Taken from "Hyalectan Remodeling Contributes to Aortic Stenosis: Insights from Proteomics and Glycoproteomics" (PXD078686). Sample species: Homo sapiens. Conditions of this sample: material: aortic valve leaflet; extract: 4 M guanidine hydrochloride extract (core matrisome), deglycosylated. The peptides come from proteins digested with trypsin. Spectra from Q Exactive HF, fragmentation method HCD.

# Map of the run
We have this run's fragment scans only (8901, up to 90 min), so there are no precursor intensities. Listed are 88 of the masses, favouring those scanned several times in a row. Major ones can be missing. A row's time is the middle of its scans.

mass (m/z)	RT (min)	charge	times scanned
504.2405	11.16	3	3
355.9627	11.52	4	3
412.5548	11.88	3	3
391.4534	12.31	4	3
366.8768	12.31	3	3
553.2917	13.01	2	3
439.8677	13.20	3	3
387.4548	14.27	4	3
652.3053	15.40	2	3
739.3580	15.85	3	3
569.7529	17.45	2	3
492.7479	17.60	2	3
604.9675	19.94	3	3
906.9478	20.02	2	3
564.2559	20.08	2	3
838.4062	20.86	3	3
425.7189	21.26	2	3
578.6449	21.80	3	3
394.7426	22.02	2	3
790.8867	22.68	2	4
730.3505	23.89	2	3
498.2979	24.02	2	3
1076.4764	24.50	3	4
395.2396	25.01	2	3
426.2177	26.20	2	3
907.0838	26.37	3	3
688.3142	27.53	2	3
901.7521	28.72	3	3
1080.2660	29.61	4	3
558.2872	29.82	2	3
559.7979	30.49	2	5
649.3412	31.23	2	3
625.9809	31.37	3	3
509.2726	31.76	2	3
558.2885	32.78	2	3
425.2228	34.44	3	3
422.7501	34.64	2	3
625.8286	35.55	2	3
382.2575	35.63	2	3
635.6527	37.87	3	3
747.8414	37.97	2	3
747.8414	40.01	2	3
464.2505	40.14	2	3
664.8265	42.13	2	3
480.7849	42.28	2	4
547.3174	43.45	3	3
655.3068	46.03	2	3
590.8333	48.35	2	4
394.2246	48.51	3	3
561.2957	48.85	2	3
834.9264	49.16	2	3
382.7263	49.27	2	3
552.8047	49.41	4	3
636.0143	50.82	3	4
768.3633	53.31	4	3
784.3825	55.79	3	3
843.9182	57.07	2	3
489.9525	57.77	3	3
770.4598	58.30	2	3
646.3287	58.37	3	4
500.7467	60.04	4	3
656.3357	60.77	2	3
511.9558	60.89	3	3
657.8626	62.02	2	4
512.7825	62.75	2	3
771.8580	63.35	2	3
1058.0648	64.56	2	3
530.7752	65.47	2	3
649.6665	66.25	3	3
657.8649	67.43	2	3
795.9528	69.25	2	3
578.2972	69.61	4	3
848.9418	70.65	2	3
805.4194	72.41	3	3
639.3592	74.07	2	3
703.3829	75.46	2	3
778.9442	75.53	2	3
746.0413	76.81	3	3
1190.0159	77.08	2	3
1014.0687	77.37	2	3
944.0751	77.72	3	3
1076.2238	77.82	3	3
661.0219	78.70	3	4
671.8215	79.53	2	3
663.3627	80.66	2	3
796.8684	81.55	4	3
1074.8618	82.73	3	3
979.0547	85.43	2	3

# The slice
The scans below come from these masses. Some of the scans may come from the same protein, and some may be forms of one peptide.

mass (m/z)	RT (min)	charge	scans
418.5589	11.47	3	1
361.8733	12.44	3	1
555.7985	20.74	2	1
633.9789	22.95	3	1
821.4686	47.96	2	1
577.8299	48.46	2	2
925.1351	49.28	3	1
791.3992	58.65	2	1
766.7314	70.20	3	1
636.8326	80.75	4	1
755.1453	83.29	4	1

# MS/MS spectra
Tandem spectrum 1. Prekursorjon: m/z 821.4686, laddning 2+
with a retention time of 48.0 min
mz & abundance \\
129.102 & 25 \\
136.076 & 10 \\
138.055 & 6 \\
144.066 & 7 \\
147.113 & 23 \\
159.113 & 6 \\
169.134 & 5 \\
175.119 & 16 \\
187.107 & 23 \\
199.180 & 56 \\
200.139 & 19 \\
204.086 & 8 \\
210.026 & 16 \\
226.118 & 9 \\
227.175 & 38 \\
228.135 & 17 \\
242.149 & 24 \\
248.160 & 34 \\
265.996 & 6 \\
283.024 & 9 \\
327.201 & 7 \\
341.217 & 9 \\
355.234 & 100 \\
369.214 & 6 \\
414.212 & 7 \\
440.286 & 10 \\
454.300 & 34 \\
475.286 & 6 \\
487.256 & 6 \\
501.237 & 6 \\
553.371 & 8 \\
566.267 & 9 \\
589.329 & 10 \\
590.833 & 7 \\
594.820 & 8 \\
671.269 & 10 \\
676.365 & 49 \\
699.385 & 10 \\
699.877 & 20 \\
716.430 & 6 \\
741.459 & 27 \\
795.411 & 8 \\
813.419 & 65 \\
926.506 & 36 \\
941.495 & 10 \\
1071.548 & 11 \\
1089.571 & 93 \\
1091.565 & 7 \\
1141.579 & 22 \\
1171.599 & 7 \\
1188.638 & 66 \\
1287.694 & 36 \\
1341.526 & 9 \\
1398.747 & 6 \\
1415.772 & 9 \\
Proposed peptide: LLQVVYLHSNNITK - 0.99
From: Biglycan (BGN, P21810)
Peak annotations: b(3) (355.234) | y(9) (1089.571) | y(10) (1188.638) | y(7) (813.419) | a(2) (199.180) | y(6) (676.365) | b(2) (227.175) | y(11) (1287.694) | y(8) (926.506) | y(2) (248.160) | b(4) (454.300) | y(1)-H2O (129.102) | internal LQ (242.149) | y(1) (147.113) | y(12)-NH3 2+ (699.877) | internal QV-CO (200.139) | internal QV (228.135) | y(9)-H2O (1071.548) | y(12)-H2O 2+ (699.385) | internal LQVV (440.286) | immonium Y (136.076) | y(5) (589.329) | internal LQV (341.217) | y(12) (1415.772) | b(5) (553.371) | y(10) 2+ (594.820) | y(7)-H2O (795.411) | internal YLH (414.212) | y(10)-NH3 (1171.599) | internal QVV (327.201) | y(12)-NH3 (1398.747) | b(6) (716.430) | y(4) (475.286)

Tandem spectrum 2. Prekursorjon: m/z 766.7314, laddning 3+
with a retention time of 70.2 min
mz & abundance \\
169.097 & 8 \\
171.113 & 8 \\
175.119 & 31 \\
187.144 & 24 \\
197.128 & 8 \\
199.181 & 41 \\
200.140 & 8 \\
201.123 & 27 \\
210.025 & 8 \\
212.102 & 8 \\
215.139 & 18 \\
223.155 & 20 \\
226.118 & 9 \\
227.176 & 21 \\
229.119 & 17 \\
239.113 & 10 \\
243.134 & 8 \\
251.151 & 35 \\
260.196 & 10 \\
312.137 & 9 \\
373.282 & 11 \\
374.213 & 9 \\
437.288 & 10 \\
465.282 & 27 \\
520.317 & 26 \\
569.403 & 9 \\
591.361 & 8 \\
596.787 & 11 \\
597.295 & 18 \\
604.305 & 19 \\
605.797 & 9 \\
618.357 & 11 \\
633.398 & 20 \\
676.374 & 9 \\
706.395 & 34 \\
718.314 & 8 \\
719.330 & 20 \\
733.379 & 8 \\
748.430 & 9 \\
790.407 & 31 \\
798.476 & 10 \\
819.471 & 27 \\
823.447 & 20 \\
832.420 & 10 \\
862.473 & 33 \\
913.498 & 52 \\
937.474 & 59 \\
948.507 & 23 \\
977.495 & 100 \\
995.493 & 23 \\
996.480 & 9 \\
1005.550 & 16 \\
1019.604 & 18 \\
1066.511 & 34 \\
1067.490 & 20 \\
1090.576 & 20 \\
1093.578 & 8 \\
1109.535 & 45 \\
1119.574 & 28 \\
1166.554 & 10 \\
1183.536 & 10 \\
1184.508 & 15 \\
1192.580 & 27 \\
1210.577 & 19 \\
Proposed peptide: HLQVLDIEGNLEFGDISKDR - 0.99
From: Podocan (PODN, Q7Z5L7)
Peak annotations: y(8) (937.474) | b(2) (251.151) | y(9) (1066.511) | b(6) (706.395) | y(7) (790.407) | y(1) (175.119) | b(10) (1119.574) | b(7) (819.471) | b(8) (948.507) | a(2) (223.155) | b(9) (1005.550) | y(5) (618.357) | y(6) (733.379) | b(5) (591.361)

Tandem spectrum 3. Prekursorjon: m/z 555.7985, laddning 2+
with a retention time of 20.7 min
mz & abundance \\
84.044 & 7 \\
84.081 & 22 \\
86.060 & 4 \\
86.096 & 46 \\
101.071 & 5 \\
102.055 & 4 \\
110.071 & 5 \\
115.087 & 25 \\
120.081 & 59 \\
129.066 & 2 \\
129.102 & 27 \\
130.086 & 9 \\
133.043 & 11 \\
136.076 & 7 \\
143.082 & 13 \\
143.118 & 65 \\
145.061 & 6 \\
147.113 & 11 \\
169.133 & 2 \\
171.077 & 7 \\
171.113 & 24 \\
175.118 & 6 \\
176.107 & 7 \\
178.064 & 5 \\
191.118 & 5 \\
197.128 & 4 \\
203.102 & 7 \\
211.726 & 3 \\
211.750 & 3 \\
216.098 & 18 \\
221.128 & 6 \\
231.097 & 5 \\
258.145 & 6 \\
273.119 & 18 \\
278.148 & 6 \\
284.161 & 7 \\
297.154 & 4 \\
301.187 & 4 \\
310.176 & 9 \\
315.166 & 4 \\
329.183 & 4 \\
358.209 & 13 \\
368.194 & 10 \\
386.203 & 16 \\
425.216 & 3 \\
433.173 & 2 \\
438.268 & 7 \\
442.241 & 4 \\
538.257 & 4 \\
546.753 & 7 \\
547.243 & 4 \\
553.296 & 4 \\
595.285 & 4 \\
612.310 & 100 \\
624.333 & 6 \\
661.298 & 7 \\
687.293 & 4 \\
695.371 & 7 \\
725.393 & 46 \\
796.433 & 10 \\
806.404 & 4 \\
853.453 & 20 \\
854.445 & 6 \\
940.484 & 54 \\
Proposed peptide: GISGAIGP(ox)P(ox)GPR - 0.70; alternatively GISGAIGP(ox)PGP(ox)R - 0.05; alternatively anything else - 0.25
From: Collagen alpha-1(XII) chain (COL12A1, Q99715), if the peptide is right
Peak annotations (top candidate): y(6) (612.310) | a(2) (143.118) | y(10) (940.484) | y(7) (725.393) | immonium L/I (86.096) | b(2) (171.113) | y(9) (853.453) | internal SGA (216.098) | b(5) (386.203) | a(5) (358.209) | internal GP(ox)-CO (143.082) | y(8) (796.433) | b(5)-H2O (368.194) | internal GP(ox) (171.077) | internal IGP(ox) (284.161) | internal SG (145.061) | b(3) (258.145) | y(1) (175.118) | internal GA-CO (101.071) | internal ISGA (329.183) | y(6)-NH3 (595.285) | y(4) (442.241) | y(5)-NH3 (538.257) | b(4)-H2O (297.154) | b(4) (315.166) | y(4)-NH3 (425.216) | internal GA (129.066)

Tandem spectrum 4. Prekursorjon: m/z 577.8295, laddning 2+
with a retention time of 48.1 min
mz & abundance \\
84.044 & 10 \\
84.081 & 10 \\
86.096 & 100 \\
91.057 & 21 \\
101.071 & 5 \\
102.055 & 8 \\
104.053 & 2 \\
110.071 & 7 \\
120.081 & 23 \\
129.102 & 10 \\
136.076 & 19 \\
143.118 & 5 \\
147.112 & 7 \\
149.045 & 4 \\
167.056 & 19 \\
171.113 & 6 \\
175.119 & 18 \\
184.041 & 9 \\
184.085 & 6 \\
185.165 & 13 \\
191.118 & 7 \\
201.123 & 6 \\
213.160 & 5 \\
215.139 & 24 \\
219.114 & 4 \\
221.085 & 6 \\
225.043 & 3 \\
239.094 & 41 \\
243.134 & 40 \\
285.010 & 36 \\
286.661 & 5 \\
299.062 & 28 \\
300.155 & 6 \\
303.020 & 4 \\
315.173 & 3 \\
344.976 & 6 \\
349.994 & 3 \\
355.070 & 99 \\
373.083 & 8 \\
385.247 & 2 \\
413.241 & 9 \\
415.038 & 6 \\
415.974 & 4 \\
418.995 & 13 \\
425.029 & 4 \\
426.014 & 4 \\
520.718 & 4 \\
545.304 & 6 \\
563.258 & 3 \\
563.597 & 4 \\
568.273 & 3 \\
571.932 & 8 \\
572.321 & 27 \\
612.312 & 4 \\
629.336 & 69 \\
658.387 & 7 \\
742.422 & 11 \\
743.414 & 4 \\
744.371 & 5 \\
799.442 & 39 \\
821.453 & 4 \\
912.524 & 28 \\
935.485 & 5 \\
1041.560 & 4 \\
Proposed peptide: LELGIGPGAATR - 0.99
From: Agrin (AGRN, O00468)
Peak annotations: immonium L/I (86.096) | y(7) (629.336) | b(2) (243.134) | y(9) (799.442) | y(10) (912.524) | y(6) (572.321) | a(2) (215.139) | y(1) (175.119) | y(8) (742.422) | immonium E-H2O (84.044) | b(4) (413.241) | immonium E (102.055) | internal ELG (300.155) | internal LG (171.113) | y(6) 2+ (286.661) | internal LG-CO (143.118) | y(7)-NH3 (612.312) | y(11) (1041.560) | y(7) 2+ (315.173) | a(4) (385.247)

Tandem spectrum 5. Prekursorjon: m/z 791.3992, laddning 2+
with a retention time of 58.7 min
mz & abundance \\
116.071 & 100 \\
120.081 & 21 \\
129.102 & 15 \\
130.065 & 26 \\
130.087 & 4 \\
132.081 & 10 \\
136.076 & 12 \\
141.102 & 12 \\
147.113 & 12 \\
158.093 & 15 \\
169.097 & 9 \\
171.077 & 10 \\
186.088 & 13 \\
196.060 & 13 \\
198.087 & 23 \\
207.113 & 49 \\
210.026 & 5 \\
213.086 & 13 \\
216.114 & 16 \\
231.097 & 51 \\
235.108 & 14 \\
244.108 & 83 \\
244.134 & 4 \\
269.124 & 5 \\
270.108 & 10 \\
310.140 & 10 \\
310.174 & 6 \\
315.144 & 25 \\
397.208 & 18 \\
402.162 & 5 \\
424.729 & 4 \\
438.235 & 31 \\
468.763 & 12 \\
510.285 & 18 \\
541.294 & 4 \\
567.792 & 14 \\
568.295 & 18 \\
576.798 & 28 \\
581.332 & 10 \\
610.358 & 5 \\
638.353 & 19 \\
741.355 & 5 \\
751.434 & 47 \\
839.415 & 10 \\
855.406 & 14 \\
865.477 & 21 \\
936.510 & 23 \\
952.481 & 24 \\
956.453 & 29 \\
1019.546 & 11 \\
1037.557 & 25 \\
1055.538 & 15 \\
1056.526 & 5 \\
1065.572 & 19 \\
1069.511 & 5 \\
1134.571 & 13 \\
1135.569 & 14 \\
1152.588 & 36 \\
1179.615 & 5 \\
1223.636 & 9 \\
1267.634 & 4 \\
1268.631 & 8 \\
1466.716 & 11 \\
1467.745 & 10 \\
Proposed peptide: GWAPPDKSIINATDP - 0.99
From: Metalloproteinase inhibitor 3 (TIMP3, P35625)
Peak annotations: y(1) (116.071) | b(2) (244.108) | y(2) (231.097) | y(11)-H2O (1152.588) | internal PPDK (438.235) | y(11)-H2O 2+ (576.798) | b(3) (315.144) | b(9) (952.481) | internal PPDKSI (638.353) | b(10) (1065.572) | a(2) (216.114) | y(10)-H2O (1055.538) | y(2)-H2O (213.086) | b(14) (1466.716) | internal PPD (310.140) | b(8) (839.415) | internal NATD (402.162) | b(11) (1179.615) | y(10)-NH3 (1056.526) | y(12) (1267.634) | internal PDKSI (541.294)
Likely co-fragmented peptide: SFSTFDKDTDSAITNC(cam)ALSYK/3 at m/z 791.03, with y(1) (147.113) | b(2) (235.108) | y(2) (310.174) | y(3) (397.208) | y(5) (581.332) | y(6) (741.355) | y(7) (855.406) | y(8) (956.453)

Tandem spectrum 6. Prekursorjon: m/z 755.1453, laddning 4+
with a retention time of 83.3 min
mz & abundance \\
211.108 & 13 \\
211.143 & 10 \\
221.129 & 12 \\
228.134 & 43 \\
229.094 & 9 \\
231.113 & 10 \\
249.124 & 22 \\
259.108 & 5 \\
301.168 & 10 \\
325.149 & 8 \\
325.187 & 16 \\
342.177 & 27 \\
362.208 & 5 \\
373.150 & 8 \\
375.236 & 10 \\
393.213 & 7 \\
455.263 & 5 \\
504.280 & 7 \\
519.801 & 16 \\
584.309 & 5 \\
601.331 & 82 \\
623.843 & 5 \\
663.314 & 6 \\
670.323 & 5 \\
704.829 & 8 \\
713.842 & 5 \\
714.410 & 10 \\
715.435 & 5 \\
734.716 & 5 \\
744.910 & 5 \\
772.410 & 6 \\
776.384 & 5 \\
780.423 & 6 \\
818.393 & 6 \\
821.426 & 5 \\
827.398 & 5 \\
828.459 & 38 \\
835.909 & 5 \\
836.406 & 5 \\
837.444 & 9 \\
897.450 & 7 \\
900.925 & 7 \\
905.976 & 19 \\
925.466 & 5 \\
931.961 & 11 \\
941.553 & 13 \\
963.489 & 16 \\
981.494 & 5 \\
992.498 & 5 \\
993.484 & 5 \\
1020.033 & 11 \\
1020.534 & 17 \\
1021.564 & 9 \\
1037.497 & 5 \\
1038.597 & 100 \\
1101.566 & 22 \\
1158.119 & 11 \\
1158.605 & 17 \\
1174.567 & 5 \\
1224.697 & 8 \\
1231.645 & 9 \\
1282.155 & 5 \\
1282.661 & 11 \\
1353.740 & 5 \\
Proposed peptide: LNNLTFLYLDHNALESVPLNLPESLR with a sodium ion in place of a proton (+21.982 Da); the site is not settled - 0.90
From: Mimecan (OGN, P20774)
Peak annotations: y(9) (1038.597) | y(5) (601.331) | b(2) (228.134) | y(7) (828.459) | b(3) (342.177) | internal TF (249.124) | y(19) 2+ (1101.566) | y(16) 2+ (905.976) | y(18) 2+ isotope (1020.534) | internal PLN (325.187) | y(9) 2+ (519.801) | y(17) 2+ (963.489) | y(8) (941.553) | b(2)-NH3 (211.108) | internal TF-CO (221.129) | y(18) 2+ (1020.033) | y(20) 2+ (1158.119) | y(22) 2+ isotope (1282.661) | b(16)-H2O 2+ (931.961) | internal TF-H2O (231.113) | y(6) (714.410) | y(5) 2+ (301.168) | internal PL (211.143) | y(3) (375.236) | y(15) 2+ (837.444) | y(9)-NH3 (1021.564) | internal NN (229.094) | y(21) 2+ (1231.645) | b(3)-NH3 (325.149) | y(11) (1224.697) | b(15) 2+ (897.450) | y(4) (504.280) | y(14) 2+ (780.423) | y(20) 3+ (772.410) | y(5)-NH3 (584.309) | y(21) 3+ (821.426) | b(17)-H2O 2+ (981.494) | y(13) 2+ (744.910) | b(4) (455.263) | y(22) 2+ (1282.155) | internal LTF (362.208) | y(19) 3+ (734.716)

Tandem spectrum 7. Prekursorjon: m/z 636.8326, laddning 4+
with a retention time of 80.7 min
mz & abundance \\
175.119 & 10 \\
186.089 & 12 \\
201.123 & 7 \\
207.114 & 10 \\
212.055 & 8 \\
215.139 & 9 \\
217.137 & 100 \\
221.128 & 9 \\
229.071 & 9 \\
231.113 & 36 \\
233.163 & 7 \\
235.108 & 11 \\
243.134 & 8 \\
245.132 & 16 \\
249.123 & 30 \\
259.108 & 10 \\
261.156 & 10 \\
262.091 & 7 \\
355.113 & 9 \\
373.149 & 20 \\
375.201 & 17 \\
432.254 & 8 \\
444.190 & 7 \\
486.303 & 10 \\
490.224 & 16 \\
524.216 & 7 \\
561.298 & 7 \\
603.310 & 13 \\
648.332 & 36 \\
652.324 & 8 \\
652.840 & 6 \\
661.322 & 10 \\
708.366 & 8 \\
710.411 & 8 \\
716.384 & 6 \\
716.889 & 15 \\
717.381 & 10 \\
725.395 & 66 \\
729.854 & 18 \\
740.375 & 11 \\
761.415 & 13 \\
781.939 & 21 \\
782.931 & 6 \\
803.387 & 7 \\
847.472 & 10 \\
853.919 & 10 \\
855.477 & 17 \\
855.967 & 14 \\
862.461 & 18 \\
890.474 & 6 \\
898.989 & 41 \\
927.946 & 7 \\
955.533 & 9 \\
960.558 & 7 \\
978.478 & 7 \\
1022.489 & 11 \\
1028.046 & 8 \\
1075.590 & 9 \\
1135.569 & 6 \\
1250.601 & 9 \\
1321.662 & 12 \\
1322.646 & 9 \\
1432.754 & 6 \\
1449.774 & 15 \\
Proposed peptide: MIEN(deam)GSLSFLPTLRELHLDNNK via the M+2 peak - 0.85; alternatively anything else - 0.15
From: Biglycan (BGN, P21810)
Peak annotations: a(2) (217.137) | y(12) 2+ (725.395) | y(15) 2+ (898.989) | y(13) 2+ (781.939) | y(3) (375.201) | y(14) 2+ (855.477) | b(2) (245.132) | y(4) (490.224) | y(12) (1449.774) | y(12)-NH3 2+ (716.889) | y(5) (603.310) | internal SF (235.108) | y(6) (740.375) | internal SF-CO (207.114) | y(2) (261.156) | y(16) 2+ (955.533) | internal TL (215.139) | internal IE (243.134) | internal SL (201.123) | y(9)-NH3 2+ (561.298) | y(15)-NH3 2+ (890.474) | y(12)-H2O 2+ (716.384) | y(12)-NH3 (1432.754)

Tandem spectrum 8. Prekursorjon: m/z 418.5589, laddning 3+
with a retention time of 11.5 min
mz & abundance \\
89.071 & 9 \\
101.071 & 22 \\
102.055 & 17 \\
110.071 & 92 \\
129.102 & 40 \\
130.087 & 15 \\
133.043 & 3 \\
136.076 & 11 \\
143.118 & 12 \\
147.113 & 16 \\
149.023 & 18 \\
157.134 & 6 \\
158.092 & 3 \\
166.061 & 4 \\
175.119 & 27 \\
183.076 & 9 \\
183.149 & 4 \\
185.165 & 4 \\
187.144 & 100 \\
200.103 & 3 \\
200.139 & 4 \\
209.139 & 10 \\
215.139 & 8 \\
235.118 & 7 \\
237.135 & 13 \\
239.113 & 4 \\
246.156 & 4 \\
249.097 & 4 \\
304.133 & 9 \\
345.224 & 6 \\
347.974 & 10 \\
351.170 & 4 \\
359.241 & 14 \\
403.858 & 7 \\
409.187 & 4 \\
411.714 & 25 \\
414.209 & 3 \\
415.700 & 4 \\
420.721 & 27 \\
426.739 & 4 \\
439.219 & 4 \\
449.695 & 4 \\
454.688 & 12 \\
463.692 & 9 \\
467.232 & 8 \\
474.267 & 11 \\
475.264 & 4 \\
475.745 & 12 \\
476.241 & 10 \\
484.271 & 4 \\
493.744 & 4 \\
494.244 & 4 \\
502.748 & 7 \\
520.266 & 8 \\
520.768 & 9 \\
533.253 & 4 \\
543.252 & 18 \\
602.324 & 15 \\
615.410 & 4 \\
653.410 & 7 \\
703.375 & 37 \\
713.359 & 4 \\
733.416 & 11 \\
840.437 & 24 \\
Proposed peptide: TLAQHTQDIAR - 0.99
From: EMILIN-3 (EMILIN3, Q9NT22)
Peak annotations: a(2) (187.144) | immonium H (110.071) | y(6) (703.375) | y(7) 2+ (420.721) | y(1) (175.119) | y(7)-H2O 2+ (411.714) | y(7) (840.437) | immonium Q (101.071) | y(5) (602.324) | y(3) (359.241) | y(8)-H2O 2+ (475.745) | y(4) (474.267) | y(8)-NH3 2+ (476.241) | y(9) 2+ isotope (520.768) | b(2) (215.139) | y(9) 2+ (520.266) | internal HT (239.113) | y(2) (246.156) | internal AQ (200.103) | y(1)-NH3 (158.092)

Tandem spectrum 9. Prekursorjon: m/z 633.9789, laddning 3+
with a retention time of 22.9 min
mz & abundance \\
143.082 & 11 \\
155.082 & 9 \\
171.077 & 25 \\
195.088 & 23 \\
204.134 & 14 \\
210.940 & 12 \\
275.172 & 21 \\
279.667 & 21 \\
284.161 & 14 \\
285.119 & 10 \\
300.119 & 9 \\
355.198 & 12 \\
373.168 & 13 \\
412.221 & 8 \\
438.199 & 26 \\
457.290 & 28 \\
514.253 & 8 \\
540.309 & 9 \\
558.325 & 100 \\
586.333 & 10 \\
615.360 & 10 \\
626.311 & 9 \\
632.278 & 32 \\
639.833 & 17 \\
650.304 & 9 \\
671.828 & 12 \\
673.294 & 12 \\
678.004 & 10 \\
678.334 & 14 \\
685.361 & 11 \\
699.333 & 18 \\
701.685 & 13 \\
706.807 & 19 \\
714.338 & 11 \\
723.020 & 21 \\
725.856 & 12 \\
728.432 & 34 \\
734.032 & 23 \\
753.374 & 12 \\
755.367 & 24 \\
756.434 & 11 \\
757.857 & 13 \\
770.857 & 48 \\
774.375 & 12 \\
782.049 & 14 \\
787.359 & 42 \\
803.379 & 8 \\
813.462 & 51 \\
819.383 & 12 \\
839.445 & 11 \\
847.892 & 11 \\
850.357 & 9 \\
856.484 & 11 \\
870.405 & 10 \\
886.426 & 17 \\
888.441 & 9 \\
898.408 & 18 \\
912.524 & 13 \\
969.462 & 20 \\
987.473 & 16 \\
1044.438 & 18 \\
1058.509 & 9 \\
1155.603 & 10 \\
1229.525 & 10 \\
Proposed peptide: GHP(ox)GPP(ox)GP(ox)P(ox)GEQGLP(ox)GLAGK - 0.35; alternatively anything else - 0.65
From: Collagen alpha-1(V) chain (COL5A1, P20908), if the peptide is right
Peak annotations: y(6) (558.325) | y(8) (728.432) | b(7) (632.278) | internal P(ox)GPP(ox)G (438.199) | b(2) (195.088) | y(6) 2+ (279.667) | y(3) (275.172) | b(11) (1044.438) | y(2) (204.134) | internal GLP(ox) (284.161) | b(8) 2+ (373.168) | internal P(ox)GLA (355.198) | y(9) (856.484) | b(13) (1229.525) | y(12) (1155.603) | internal P(ox)GE (300.119) | y(13)-NH3 2+ (626.311) | internal QGLP(ox) (412.221)

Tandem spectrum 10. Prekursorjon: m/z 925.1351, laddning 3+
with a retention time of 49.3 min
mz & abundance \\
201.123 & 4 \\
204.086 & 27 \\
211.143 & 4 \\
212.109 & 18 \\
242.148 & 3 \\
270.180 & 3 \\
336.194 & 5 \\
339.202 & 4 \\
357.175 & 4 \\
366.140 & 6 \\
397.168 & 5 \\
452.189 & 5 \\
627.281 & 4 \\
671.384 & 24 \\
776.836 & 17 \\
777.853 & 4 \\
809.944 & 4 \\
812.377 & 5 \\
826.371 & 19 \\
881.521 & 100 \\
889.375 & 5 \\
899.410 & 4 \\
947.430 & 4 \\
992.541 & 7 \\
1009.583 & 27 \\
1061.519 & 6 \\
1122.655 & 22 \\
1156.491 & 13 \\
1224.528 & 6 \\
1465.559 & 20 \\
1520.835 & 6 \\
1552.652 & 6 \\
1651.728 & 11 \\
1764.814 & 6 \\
Proposed peptide: GEAGHP(ox)GPP(ox)GP(ox)PGPP(ox)GEVIQPLPIQASR - 0.15; alternatively GEAGHP(ox)GP(ox)PGPP(ox)GPP(ox)GEVIQPLPIQASR - 0.15; alternatively anything else - 0.70
From: Collagen alpha-1(V) chain (COL5A1, P20908), if the peptide is right
Peak annotations (top candidate): y(8) (881.521) | y(9) (1009.583) | y(6) (671.384) | y(10) (1122.655) | b(18) 2+ (826.371) | b(17) 2+ (776.836) | b(13) (1156.491) | b(18) (1651.728) | y(9)-NH3 (992.541) | b(17) (1552.652) | b(19) (1764.814) | y(14) (1520.835) | b(10) (889.375) | internal PP(ox)GE (397.168) | b(5) (452.189) | y(6) 2+ (336.194) | internal PL (211.143) | b(14) 2+ (627.281) | internal IQP (339.202) | internal IQ (242.148)

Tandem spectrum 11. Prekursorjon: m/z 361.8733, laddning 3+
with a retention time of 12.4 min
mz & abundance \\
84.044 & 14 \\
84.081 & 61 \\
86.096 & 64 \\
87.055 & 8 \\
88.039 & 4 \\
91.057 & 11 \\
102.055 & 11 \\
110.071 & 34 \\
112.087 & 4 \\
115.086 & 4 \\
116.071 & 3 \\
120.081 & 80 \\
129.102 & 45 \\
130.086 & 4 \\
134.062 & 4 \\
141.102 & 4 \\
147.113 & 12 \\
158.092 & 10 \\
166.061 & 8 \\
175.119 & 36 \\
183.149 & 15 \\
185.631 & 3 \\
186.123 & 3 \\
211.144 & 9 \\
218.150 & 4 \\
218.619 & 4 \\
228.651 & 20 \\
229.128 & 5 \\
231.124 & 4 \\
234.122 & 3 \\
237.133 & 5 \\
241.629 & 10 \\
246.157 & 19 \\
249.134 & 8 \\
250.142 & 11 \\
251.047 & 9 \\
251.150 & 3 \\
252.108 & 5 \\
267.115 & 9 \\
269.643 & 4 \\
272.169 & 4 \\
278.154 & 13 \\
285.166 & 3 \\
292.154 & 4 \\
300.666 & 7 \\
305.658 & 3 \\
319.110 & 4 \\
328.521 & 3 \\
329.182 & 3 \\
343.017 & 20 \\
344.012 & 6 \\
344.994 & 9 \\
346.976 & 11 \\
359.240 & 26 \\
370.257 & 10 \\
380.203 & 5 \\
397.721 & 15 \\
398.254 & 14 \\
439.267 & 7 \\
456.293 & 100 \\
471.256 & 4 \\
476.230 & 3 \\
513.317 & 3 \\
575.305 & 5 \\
Proposed peptide: KHNFTPLAR - 0.99
From: 3-ketoacyl-CoA thiolase, mitochondrial (ACAA2, P42765)
Peak annotations: y(4) (456.293) | immonium F (120.081) | immonium L/I (86.096) | immonium K-NH3 (84.081) | y(1) (175.119) | immonium H (110.071) | y(3) (359.240) | y(4) 2+ (228.651) | y(2) (246.157) | internal PL-CO (183.149) | y(1)-NH3 (158.092) | internal PL (211.144) | immonium N (87.055) | b(2)-NH3 (249.134) | y(4)-NH3 (439.267) | b(3) (380.203) | y(2)-NH3 (229.128) | internal HN (252.108) | immonium R-NH3 (112.087) | b(5)-H2O 2+ (305.658)

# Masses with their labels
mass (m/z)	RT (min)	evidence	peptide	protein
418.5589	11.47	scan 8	TLAQHTQDIAR	EMILIN3
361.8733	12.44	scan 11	KHNFTPLAR	ACAA2
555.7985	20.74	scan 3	GISGAIGP(ox)P(ox)GPR (uncertain)	COL12A1, if the peptide is right
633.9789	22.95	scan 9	GHP(ox)GPP(ox)GP(ox)P(ox)GEQGLP(ox)GLAGK (only a guess)	COL5A1, if the peptide is right
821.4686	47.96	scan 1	LLQVVYLHSNNITK	BGN
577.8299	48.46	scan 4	LELGIGPGAATR	AGRN
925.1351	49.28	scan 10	GEAGHP(ox)GPP(ox)GP(ox)PGPP(ox)GEVIQPLPIQASR (only a guess)	COL5A1, if the peptide is right
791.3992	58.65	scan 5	GWAPPDKSIINATDP	TIMP3
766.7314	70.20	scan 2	HLQVLDIEGNLEFGDISKDR	PODN
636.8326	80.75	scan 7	MIEN(deam)GSLSFLPTLRELHLDNNK via the M+2 peak	BGN
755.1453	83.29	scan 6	LNNLTFLYLDHNALESVPLNLPESLR with a sodium ion in place of a proton (+21.982 Da) (unlocalised)	OGN

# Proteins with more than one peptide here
- Scans 1 and 7: 2 peptides of Biglycan (BGN, P21810). These scans cover residues 267-288 and 301-314 of its 368 residues.